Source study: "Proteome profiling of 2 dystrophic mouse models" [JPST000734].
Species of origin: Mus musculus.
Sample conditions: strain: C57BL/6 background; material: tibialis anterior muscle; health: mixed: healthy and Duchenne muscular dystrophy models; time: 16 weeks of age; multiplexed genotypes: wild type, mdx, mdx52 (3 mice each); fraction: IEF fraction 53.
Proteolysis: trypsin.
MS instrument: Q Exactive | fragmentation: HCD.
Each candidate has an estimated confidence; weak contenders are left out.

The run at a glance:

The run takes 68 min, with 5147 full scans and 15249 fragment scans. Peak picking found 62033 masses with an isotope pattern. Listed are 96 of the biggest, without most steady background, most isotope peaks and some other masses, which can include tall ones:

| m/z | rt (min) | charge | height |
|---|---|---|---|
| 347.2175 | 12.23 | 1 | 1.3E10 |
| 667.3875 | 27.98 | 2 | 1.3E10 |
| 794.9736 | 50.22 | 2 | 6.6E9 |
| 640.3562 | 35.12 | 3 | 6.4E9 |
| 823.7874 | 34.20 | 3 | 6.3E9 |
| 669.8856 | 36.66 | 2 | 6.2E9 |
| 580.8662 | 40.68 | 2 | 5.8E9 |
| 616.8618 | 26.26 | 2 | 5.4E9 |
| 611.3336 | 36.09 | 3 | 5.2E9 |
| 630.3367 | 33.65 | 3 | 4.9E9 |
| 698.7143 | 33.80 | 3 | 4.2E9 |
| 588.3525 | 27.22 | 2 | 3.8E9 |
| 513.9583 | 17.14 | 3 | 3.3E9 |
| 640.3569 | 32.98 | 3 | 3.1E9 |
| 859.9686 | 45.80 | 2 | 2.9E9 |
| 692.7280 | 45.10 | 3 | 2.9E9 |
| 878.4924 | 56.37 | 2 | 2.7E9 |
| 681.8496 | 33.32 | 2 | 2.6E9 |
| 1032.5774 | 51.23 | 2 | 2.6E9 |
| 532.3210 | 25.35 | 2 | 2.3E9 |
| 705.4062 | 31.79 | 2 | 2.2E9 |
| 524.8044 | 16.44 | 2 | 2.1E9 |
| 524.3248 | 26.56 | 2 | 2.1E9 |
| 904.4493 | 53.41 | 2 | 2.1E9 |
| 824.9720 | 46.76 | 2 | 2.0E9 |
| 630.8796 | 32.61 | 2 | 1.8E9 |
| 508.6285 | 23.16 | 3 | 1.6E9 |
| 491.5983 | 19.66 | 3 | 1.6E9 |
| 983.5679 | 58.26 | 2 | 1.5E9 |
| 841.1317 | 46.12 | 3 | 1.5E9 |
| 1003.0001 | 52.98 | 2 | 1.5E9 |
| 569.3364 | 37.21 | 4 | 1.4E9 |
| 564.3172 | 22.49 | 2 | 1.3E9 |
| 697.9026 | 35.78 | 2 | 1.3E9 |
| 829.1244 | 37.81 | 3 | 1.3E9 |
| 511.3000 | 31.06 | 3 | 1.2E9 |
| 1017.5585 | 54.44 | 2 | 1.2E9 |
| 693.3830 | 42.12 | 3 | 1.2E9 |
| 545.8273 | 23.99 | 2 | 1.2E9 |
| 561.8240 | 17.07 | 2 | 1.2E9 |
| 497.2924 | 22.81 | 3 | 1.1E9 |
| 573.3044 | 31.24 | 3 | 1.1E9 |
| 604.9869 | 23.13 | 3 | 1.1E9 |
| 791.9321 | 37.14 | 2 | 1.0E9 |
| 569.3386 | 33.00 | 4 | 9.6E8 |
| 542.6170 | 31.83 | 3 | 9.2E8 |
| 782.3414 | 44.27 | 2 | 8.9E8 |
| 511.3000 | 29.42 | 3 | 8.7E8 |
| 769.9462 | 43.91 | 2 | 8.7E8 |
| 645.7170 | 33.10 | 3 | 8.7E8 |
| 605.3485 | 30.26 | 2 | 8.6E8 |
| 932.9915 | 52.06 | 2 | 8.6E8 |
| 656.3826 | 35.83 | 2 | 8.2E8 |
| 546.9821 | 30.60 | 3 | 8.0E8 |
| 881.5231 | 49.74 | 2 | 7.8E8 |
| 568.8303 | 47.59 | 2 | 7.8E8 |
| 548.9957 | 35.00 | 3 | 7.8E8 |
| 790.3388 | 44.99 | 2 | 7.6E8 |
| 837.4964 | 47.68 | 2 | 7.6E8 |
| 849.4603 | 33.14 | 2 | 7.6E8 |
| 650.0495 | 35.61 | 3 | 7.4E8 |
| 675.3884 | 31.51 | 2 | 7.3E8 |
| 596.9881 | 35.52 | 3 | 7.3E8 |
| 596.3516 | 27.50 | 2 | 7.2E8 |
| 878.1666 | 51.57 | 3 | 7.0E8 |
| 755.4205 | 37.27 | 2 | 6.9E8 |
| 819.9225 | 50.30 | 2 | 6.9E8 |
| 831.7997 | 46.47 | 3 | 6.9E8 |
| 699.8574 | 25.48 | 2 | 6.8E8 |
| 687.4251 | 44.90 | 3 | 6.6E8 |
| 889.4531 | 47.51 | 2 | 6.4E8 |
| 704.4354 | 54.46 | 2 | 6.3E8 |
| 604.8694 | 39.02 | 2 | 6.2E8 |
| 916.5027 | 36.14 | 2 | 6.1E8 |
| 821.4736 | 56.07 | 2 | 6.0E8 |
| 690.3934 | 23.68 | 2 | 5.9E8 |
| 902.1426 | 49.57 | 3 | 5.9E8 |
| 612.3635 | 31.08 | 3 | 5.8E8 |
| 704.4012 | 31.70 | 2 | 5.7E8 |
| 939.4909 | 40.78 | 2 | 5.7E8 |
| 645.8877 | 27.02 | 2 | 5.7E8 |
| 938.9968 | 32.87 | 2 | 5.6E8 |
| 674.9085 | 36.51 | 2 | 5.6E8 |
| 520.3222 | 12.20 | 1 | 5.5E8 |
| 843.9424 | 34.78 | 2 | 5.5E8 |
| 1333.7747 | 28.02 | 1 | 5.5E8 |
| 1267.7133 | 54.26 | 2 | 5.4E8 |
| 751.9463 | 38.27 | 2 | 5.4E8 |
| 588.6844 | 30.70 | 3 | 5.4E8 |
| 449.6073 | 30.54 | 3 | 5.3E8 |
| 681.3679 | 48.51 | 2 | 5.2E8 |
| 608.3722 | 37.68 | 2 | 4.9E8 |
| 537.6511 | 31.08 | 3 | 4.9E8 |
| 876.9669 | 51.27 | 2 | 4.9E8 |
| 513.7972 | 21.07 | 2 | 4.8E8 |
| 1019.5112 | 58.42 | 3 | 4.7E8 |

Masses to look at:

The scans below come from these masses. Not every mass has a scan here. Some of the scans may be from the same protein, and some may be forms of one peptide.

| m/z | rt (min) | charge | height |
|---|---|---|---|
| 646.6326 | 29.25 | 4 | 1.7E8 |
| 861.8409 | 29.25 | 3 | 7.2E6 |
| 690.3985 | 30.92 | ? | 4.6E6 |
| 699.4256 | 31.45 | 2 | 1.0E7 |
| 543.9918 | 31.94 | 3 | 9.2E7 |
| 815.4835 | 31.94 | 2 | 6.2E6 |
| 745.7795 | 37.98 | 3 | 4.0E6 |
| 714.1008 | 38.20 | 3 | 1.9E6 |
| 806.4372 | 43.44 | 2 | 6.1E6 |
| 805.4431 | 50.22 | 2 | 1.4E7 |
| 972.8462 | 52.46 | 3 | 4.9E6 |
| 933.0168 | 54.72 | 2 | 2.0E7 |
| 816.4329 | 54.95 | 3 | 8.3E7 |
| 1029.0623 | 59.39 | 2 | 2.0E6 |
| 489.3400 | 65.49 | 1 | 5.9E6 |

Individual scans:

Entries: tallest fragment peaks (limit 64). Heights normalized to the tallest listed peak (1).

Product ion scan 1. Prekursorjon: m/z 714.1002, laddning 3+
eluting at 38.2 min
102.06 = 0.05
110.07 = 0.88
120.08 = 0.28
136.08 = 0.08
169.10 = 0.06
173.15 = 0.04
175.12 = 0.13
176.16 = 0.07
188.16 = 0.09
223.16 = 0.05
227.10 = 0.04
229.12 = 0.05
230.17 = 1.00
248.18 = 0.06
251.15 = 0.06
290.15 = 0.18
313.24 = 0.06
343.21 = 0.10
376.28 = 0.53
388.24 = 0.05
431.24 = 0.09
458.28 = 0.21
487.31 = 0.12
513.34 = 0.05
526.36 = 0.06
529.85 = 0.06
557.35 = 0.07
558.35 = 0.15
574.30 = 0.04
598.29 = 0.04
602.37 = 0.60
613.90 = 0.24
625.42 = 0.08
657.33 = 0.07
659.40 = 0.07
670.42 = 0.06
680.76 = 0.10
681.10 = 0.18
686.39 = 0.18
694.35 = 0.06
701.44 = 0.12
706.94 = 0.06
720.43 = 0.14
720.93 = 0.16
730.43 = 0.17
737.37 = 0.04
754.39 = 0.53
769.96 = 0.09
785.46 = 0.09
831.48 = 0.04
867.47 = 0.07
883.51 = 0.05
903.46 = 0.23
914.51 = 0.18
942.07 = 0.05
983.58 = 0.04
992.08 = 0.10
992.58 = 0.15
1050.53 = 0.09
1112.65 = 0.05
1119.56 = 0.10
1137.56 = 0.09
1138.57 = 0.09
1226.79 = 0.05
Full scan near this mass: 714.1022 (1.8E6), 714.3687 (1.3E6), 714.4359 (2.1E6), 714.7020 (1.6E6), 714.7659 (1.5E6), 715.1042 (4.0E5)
Top candidate: (tmt)-K(succ)VEVEPAK(tmt)VPEK(tmt), probability 0.90
Source protein: Titin (Ttn, A2ASS6)
Fragment matches: 102.06 [E immonium], 230.17 [intact tag], 376.28 [y1], 458.28 [b1], 487.31 [y2-H2O], 526.36 [internal PAK(tmt)], 529.85 [y5++], 557.35 [b2], 602.37 [y3], 613.90 [y7++], 625.42 [internal PAK(tmt)V], 686.39 [b3], 701.44 [y4], 720.43 [b8++], 720.93 [b8++ isotope], 769.96 [b9++], 785.46 [b4], 914.51 [b5], 1226.79 [y7]

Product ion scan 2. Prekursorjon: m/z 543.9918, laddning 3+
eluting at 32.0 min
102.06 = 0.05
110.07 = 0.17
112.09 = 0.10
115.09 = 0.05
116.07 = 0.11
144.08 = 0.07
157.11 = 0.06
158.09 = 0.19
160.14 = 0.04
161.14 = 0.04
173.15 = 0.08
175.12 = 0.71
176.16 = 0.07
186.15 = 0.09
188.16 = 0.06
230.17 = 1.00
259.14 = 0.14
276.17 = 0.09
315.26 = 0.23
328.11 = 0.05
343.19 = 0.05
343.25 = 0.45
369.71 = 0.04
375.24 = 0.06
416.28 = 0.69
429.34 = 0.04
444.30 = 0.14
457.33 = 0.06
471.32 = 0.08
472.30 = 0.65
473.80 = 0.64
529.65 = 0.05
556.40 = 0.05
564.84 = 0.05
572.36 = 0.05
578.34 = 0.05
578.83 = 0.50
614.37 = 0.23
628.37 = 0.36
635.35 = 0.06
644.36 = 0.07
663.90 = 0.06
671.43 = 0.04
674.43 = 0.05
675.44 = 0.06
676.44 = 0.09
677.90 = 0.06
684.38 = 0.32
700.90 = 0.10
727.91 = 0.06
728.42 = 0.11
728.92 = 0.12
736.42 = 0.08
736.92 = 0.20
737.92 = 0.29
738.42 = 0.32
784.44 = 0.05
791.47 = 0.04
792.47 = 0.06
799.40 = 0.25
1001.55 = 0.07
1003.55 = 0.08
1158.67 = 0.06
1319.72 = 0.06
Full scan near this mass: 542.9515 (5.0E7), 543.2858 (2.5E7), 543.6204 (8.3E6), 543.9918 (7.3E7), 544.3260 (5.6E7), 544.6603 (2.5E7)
Top candidate: (tmt)-LEPN(deam)DK(tmt)VVTR, probability 0.99
Source protein: Titin (Ttn, A2ASS6)
Fragment matches: 102.06 [E immonium], 112.09 [R-NH3 immonium], 157.11 [y1-H2O], 158.09 [y1-NH3], 175.12 [y1], 230.17 [intact tag], 259.14 [y2-NH3], 276.17 [y2], 315.26 [a1], 328.11 [internal PN(deam)D], 343.25 [b1], 375.24 [y3], 416.28 [y5++], 429.34 [internal K(tmt)V-CO], 444.30 [a2], 457.33 [internal K(tmt)V], 472.30 [b2], 473.80 [y6++], 556.40 [internal K(tmt)VV], 572.36 [internal DK(tmt)V], 578.83 [b6++], 628.37 [b7++], 635.35 [y9-H2O++], 644.36 [y9++], 671.43 [internal DK(tmt)VV], 677.90 [b8++], 684.38 [b4], 784.44 [internal PN(deam)DK(tmt)V], 799.40 [b5], 1158.67 [y8]

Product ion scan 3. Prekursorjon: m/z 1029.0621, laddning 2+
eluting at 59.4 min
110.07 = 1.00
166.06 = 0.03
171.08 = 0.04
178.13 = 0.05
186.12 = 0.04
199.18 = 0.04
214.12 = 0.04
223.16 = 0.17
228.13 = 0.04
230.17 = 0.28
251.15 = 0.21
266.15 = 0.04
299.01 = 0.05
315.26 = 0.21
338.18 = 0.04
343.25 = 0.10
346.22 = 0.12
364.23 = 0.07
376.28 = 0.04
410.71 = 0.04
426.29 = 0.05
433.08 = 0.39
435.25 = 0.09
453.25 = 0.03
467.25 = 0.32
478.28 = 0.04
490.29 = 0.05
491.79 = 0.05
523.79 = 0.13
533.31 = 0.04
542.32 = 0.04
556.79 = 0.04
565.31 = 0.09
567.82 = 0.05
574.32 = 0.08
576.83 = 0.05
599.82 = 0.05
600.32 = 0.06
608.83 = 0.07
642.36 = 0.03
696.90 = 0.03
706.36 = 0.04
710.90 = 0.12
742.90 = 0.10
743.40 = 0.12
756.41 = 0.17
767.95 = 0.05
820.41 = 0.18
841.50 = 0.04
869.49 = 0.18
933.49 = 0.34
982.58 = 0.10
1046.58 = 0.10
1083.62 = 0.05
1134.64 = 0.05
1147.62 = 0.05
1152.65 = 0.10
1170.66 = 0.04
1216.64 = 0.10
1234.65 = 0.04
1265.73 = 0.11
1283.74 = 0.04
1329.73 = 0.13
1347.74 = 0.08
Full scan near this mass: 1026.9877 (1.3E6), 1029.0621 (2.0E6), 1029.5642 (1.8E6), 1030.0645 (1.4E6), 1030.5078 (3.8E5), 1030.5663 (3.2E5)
Top candidate: (tmt)-IM(ox)SENLLTSIHILNVD, probability 0.99
Source protein: Titin (Ttn, A2ASS6)
Fragment matches: 110.07 [H immonium], 230.17 [intact tag], 315.26 [a1], 338.18 [internal SIH], 343.25 [b1], 364.23 [internal IHI], 426.29 [b2-CH4SO], 478.28 [internal HILN], 490.29 [b2], 642.36 [b4-CH4SO], 706.36 [b4], 742.90 [b11++], 743.40 [b11++ isotope], 756.41 [b5-CH4SO], 820.41 [b5], 869.49 [b6-CH4SO], 933.49 [b6], 982.58 [b7-CH4SO], 1046.58 [b7], 1083.62 [b8-CH4SO], 1147.62 [b8], 1170.66 [b9-CH4SO], 1216.64 [b9-H2O], 1234.65 [b9], 1283.74 [b10-CH4SO], 1329.73 [b10-H2O], 1347.74 [b10]

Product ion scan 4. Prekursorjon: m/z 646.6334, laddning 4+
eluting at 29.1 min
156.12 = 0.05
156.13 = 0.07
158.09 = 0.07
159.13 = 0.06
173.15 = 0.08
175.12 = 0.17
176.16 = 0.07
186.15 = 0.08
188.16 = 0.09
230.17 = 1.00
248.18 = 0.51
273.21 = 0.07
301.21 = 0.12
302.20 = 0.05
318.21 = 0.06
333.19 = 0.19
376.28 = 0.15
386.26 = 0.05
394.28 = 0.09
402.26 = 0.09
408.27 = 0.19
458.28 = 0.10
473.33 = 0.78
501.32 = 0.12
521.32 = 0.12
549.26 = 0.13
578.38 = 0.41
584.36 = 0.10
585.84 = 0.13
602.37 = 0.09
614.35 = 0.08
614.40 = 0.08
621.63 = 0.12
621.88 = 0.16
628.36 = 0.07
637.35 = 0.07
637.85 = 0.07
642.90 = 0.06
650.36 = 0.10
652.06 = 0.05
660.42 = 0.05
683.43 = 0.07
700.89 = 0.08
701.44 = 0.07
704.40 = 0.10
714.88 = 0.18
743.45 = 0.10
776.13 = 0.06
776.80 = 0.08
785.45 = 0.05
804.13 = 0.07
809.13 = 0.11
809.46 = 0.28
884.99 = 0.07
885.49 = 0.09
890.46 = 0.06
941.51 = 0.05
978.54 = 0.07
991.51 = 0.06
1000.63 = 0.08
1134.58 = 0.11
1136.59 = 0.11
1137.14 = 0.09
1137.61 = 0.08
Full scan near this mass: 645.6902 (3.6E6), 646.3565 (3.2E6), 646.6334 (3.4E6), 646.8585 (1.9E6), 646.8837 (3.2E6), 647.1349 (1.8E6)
Top candidate: (tmt)-K(succ)K(tmt)PEEEEPK(tmt)VEPK(tmt), probability 0.90
Source protein: Titin (Ttn, A2ASS6)
Fragment matches: 230.17 [intact tag], 376.28 [y1], 408.27 [b2++], 458.28 [b1], 473.33 [y2], 521.32 [b4++], 578.38 [y6++], 584.36 [y3-H2O], 585.84 [b5++], 602.37 [y3], 628.36 [b9+++], 642.90 [y7++], 650.36 [b6++], 683.43 [y4-H2O], 701.44 [y4], 704.40 [b11+++], 714.88 [b7++], 884.99 [y11++], 885.49 [y11++ isotope]

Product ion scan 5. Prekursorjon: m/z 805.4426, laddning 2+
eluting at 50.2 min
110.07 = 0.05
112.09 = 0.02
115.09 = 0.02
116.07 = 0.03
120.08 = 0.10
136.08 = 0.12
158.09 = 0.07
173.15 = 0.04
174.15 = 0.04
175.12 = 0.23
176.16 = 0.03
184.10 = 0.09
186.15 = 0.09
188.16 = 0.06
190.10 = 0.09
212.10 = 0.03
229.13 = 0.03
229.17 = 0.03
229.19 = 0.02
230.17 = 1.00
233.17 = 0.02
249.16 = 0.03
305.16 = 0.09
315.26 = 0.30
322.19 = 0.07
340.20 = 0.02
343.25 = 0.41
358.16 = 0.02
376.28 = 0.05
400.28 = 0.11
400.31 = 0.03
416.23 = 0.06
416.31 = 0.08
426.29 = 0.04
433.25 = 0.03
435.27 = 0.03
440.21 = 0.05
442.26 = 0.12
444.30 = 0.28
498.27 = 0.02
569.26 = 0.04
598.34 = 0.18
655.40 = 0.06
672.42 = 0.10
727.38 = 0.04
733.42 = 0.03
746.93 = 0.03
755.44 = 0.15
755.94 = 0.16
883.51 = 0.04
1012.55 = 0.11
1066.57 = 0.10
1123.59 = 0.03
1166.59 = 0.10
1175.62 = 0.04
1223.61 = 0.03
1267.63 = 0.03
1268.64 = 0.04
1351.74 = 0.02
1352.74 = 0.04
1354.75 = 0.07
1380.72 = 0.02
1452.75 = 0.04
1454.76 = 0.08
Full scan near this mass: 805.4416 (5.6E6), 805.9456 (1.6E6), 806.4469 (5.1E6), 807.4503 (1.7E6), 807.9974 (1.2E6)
Top candidate: (tmt)-LTPNK(succ)EYIFR, probability 0.90
Source protein: Titin (Ttn, A2ASS6)
Fragment matches: 112.09 [R-NH3 immonium], 120.08 [F immonium], 136.08 [Y immonium], 158.09 [y1-NH3], 175.12 [y1], 212.10 [internal PN], 230.17 [intact tag], 305.16 [y2-NH3], 315.26 [a1], 322.19 [y2], 343.25 [b1], 358.16 [internal K(succ)E], 416.31 [a2], 426.29 [b2-H2O], 433.25 [b5-H2O++], 435.27 [y3], 440.21 [internal PNK(succ)], 442.26 [b5++], 444.30 [b2], 498.27 [b6-NH3++], 569.26 [internal PNK(succ)E], 598.34 [y4], 655.40 [b4], 727.38 [y5], 883.51 [b5], 1012.55 [b6], 1166.59 [y8], 1175.62 [b7], 1267.63 [y9], 1268.64 [y9 isotope]

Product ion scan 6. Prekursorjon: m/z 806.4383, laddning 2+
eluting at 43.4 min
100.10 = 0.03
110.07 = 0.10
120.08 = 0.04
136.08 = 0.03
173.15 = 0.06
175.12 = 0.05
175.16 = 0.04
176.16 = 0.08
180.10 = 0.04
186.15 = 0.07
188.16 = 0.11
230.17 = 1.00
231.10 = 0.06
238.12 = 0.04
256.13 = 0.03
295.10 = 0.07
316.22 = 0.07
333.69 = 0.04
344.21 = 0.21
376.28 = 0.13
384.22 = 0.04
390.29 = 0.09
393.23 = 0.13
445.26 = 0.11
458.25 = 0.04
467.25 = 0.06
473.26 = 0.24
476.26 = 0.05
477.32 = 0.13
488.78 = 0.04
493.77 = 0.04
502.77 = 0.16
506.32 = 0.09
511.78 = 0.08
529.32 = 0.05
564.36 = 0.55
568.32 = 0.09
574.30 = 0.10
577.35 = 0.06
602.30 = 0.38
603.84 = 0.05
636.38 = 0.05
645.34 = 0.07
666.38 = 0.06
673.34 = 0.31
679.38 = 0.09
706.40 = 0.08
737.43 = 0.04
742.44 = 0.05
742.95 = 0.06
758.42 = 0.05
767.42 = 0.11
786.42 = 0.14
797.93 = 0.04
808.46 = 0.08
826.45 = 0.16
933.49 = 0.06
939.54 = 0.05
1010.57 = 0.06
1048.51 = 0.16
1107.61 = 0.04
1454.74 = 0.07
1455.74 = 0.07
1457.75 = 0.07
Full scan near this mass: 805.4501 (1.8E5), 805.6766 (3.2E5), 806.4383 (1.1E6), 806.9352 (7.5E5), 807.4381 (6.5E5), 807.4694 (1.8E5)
Top candidate: unidentified

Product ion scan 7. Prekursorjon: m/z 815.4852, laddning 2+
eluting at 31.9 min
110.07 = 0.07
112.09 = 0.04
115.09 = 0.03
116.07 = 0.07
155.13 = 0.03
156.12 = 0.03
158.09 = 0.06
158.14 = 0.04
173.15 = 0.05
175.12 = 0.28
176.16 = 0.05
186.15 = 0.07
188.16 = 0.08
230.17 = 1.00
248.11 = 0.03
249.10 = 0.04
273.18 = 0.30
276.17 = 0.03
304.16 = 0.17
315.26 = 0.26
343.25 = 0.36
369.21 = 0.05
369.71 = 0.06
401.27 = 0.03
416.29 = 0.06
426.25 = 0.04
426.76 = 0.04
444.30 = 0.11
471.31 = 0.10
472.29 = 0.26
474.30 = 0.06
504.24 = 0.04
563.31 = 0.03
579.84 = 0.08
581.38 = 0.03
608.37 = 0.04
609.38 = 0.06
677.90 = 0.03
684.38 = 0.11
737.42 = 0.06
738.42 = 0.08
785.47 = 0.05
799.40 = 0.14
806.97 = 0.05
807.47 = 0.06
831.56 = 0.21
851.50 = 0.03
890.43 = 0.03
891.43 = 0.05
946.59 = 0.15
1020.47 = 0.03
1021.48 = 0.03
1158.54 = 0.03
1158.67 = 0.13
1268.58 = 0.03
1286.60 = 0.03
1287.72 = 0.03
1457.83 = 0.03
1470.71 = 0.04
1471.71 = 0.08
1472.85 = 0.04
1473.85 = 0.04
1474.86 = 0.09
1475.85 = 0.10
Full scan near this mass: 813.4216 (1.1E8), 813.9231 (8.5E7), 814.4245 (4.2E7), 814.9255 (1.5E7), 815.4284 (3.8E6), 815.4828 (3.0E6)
The same neutral mass as scan 2, in a different charge state and at about the same time. Shared peaks include scan 2's b2, b4, b5, b8++, y1, y2, y5++ and y8.
Top candidate: (tmt)-LEPN(deam)DK(tmt)VVTR, probability 0.99
Source protein: Titin (Ttn, A2ASS6)
Fragment matches: 112.09 [R-NH3 immonium], 158.09 [y1-NH3], 175.12 [y1], 230.17 [intact tag], 276.17 [y2], 315.26 [a1], 343.25 [b1], 416.29 [y5++], 444.30 [a2], 472.29 [b2], 474.30 [y4], 579.84 [y8++], 677.90 [b8++], 684.38 [b4], 799.40 [b5], 806.97 [precursor-NH3++], 807.47 [precursor-NH3++ isotope], 831.56 [y5], 946.59 [y6], 1158.67 [y8], 1287.72 [y9]

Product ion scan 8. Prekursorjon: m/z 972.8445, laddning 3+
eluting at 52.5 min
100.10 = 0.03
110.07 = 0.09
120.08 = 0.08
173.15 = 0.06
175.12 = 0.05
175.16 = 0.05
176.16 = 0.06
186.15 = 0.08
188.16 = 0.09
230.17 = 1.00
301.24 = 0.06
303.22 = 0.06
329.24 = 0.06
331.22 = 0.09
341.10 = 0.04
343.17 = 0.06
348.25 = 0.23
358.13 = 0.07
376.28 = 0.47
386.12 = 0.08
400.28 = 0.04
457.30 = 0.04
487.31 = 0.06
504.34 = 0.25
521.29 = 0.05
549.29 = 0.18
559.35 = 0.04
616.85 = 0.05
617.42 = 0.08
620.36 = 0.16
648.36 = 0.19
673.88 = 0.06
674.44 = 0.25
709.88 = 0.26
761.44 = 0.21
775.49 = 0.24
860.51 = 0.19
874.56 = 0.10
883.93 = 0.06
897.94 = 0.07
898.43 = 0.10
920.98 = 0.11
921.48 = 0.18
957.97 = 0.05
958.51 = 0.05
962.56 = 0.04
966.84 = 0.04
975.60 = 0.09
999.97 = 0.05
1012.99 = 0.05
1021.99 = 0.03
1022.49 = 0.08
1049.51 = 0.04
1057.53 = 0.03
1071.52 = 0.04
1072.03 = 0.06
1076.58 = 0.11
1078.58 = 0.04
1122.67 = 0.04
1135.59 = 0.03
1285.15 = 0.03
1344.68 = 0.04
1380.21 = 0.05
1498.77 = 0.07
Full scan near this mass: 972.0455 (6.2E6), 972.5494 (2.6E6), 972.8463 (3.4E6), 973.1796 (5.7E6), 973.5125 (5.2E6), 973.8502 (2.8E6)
Top candidate: (tmt)-TW(diox)VLVTDRADSC(cam)EFTVTGLQK(tmt), probability 0.90
Source protein: Titin (Ttn, A2ASS6)
Fragment matches: 120.08 [F immonium], 230.17 [intact tag], 303.22 [a1], 331.22 [b1], 343.17 [internal DRA], 376.28 [y1], 487.31 [y2-NH3], 504.34 [y2], 521.29 [a2], 549.29 [b2], 616.85 [b8++], 617.42 [y3], 620.36 [a3], 648.36 [b3], 674.44 [y4], 709.88 [b10++], 761.44 [b4], 775.49 [y5], 860.51 [b5], 874.56 [y6], 897.94 [b13++], 898.43 [b13++ isotope], 920.98 [y14++], 921.48 [y14++ isotope], 966.84 [precursor-H2O+++], 975.60 [y7], 1012.99 [b15-H2O++], 1021.99 [b15++], 1022.49 [b15++ isotope], 1071.52 [b16++], 1072.03 [b16++ isotope], 1076.58 [b7], 1122.67 [y8], 1285.15 [y20-NH3++], 1498.77 [y11]

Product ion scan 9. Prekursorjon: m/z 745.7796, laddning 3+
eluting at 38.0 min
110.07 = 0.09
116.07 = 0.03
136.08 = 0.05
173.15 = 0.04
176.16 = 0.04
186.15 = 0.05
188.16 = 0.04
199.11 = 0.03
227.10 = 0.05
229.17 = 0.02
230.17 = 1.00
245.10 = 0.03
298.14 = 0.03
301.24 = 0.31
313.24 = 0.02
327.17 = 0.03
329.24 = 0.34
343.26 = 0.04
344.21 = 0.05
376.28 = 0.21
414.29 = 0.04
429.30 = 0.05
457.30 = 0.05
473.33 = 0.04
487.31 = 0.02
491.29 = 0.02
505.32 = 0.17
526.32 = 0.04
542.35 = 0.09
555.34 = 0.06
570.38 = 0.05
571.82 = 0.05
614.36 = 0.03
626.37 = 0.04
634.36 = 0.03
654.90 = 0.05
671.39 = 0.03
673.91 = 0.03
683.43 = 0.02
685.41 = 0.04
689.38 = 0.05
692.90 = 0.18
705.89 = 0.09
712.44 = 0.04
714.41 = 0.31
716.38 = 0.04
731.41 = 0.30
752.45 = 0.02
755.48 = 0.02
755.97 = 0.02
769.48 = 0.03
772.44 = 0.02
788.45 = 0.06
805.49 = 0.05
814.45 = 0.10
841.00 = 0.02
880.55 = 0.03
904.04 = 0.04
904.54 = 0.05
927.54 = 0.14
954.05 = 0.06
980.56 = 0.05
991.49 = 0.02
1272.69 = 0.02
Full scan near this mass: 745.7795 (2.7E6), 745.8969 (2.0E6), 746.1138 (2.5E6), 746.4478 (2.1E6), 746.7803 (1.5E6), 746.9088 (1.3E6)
Top candidate: (tmt)-VPEAPK(tmt)K(succ)PVPEEK(tmt), probability 0.85
Source protein: Titin (Ttn, A2ASS6)
Fragment matches: 230.17 [intact tag], 298.14 [internal PEA], 301.24 [a1], 329.24 [b1], 376.28 [y1], 487.31 [y2-H2O], 505.32 [y2], 555.34 [b3], 626.37 [b4], 634.36 [y3], 654.90 [b7++], 683.43 [internal PK(tmt)K(succ)], 731.41 [y4], 752.45 [internal PEAPK(tmt)], 805.49 [y9++], 841.00 [y10++], 927.54 [y6], 954.05 [y12++], 980.56 [internal PEAPK(tmt)K(succ)]

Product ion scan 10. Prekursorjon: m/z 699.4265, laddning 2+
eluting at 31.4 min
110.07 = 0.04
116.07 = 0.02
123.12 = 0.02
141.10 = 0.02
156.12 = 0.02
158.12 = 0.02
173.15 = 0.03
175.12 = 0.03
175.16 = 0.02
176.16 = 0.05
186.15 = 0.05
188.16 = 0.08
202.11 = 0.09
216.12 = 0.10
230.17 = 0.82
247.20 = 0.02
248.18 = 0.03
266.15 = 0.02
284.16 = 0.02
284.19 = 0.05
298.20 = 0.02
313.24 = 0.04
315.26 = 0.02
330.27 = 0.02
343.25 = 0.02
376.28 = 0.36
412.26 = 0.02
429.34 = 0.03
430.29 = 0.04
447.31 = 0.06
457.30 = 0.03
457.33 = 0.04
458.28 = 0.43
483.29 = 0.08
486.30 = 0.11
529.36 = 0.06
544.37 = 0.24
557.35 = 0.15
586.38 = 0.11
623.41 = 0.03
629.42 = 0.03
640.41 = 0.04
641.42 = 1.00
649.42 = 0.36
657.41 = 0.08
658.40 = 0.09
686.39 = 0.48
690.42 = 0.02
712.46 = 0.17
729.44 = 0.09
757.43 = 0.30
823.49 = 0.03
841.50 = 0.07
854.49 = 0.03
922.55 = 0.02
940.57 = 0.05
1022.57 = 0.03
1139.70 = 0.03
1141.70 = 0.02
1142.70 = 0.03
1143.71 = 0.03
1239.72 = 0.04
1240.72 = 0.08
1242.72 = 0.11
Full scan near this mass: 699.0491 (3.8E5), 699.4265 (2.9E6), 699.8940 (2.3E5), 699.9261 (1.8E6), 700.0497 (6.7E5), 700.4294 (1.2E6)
Top candidate: (tmt)-K(succ)VEAPPAK(tmt), probability 0.90
Source protein: Titin (Ttn, A2ASS6)
Fragment matches: 230.17 [intact tag], 266.15 [internal APP], 376.28 [y1], 430.29 [a1], 447.31 [y2], 458.28 [b1], 529.36 [a2], 544.37 [y3], 557.35 [b2], 623.41 [y4-H2O], 641.42 [y4], 658.40 [a3], 686.39 [b3], 690.42 [precursor-H2O++], 712.46 [y5], 729.44 [a4], 757.43 [b4], 823.49 [y6-H2O], 841.50 [y6], 854.49 [b5], 922.55 [y7-H2O], 940.57 [y7], 1022.57 [b7]

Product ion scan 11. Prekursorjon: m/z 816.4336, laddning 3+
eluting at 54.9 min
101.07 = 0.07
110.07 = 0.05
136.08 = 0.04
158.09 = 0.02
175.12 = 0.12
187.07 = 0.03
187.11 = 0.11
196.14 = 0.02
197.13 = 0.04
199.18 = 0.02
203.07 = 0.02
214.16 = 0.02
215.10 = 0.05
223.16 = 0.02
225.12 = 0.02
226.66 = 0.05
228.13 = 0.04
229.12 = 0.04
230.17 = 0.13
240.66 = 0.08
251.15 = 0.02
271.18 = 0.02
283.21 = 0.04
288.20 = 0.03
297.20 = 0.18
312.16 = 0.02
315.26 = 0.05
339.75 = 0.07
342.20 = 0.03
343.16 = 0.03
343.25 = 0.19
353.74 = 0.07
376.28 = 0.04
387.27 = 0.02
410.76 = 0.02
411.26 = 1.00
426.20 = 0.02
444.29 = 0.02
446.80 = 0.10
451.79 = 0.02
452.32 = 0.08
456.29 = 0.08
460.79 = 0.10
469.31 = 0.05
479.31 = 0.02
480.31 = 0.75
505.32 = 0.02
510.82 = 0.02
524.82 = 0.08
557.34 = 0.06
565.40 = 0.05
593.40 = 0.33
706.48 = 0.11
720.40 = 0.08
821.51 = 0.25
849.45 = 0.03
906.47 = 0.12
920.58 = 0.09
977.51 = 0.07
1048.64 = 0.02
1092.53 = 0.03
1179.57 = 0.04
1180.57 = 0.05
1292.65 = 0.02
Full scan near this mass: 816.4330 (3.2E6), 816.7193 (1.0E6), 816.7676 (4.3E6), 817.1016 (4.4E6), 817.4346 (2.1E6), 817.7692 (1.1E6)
Top candidate: not identified

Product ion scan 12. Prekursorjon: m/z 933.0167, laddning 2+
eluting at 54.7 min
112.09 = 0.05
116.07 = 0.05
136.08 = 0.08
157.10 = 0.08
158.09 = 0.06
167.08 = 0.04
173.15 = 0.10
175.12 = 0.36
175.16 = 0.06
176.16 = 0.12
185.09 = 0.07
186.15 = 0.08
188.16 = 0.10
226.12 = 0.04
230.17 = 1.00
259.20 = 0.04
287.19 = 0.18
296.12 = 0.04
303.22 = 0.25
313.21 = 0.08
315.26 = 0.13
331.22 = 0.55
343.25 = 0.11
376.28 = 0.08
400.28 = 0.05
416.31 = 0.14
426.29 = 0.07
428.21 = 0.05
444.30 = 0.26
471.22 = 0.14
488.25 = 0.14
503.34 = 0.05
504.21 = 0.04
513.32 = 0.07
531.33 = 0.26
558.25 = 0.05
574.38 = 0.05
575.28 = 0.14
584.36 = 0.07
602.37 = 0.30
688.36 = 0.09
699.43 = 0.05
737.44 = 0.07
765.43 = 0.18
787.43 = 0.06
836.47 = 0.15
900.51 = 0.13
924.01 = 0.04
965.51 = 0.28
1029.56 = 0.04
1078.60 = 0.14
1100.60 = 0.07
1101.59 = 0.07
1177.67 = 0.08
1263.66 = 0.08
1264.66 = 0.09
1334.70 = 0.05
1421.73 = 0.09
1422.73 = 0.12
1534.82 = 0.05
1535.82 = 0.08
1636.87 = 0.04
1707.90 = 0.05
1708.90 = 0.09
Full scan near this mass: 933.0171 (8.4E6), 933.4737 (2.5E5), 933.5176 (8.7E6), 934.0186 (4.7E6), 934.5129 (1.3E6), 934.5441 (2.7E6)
Top candidate: (tmt)-TISAYAELVISPSER, probability 0.99
Source protein: Titin (Ttn, A2ASS6)
Fragment matches: 112.09 [R-NH3 immonium], 136.08 [Y immonium], 157.10 [internal SP-CO], 158.09 [y1-NH3], 167.08 [internal SP-H2O], 175.12 [y1], 185.09 [internal SP], 230.17 [intact tag], 303.22 [a1], 331.22 [b1], 416.31 [a2], 426.29 [b2-H2O], 444.30 [b2], 471.22 [y4-NH3], 488.25 [y4], 503.34 [a3], 513.32 [b3-H2O], 531.33 [b3], 558.25 [y5-NH3], 574.38 [a4], 575.28 [y5], 584.36 [b4-H2O], 602.37 [b4], 688.36 [y6], 737.44 [a5], 765.43 [b5], 787.43 [y7], 836.47 [b6], 900.51 [y8], 924.01 [precursor-H2O++], 965.51 [b7], 1029.56 [y9], 1078.60 [b8], 1100.60 [y10], 1101.59 [y10 isotope], 1177.67 [b9], 1263.66 [y11], 1264.66 [y11 isotope], 1334.70 [y12], 1421.73 [y13], 1422.73 [y13 isotope], 1534.82 [y14], 1535.82 [y14 isotope]

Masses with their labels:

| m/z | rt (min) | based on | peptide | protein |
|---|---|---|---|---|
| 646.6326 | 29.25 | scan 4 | (tmt)-K(succ)K(tmt)PEEEEPK(tmt)VEPK(tmt) | Ttn |
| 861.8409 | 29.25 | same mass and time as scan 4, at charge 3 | (tmt)-K(succ)K(tmt)PEEEEPK(tmt)VEPK(tmt) | Ttn |
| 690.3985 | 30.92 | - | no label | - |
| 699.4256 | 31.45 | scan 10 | (tmt)-K(succ)VEAPPAK(tmt) | Ttn |
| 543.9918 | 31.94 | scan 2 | (tmt)-LEPN(deam)DK(tmt)VVTR | Ttn |
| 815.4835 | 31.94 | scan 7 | (tmt)-LEPN(deam)DK(tmt)VVTR | Ttn |
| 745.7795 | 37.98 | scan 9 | (tmt)-VPEAPK(tmt)K(succ)PVPEEK(tmt) | Ttn |
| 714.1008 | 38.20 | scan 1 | (tmt)-K(succ)VEVEPAK(tmt)VPEK(tmt) | Ttn |
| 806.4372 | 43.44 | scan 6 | no label | - |
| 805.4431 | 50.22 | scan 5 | (tmt)-LTPNK(succ)EYIFR | Ttn |
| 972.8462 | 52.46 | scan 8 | (tmt)-TW(diox)VLVTDRADSC(cam)EFTVTGLQK(tmt) | Ttn |
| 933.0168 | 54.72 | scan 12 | (tmt)-TISAYAELVISPSER | Ttn |
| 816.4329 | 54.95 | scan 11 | no label | - |
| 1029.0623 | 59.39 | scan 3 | (tmt)-IM(ox)SENLLTSIHILNVD | Ttn |
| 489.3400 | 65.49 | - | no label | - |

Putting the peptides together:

- Scans 1, 2, 3, 4, 5, 7, 8, 9, 10 and 12: 9 peptides of Titin (Ttn, A2ASS6). These scans cover residues 8335-8350, 10202-10214, 10424-10435, 10956-10963, 12746-12758, 14024-14033, 14924-14944, 15234-15248 and 15636-15645 of its 35213 residues.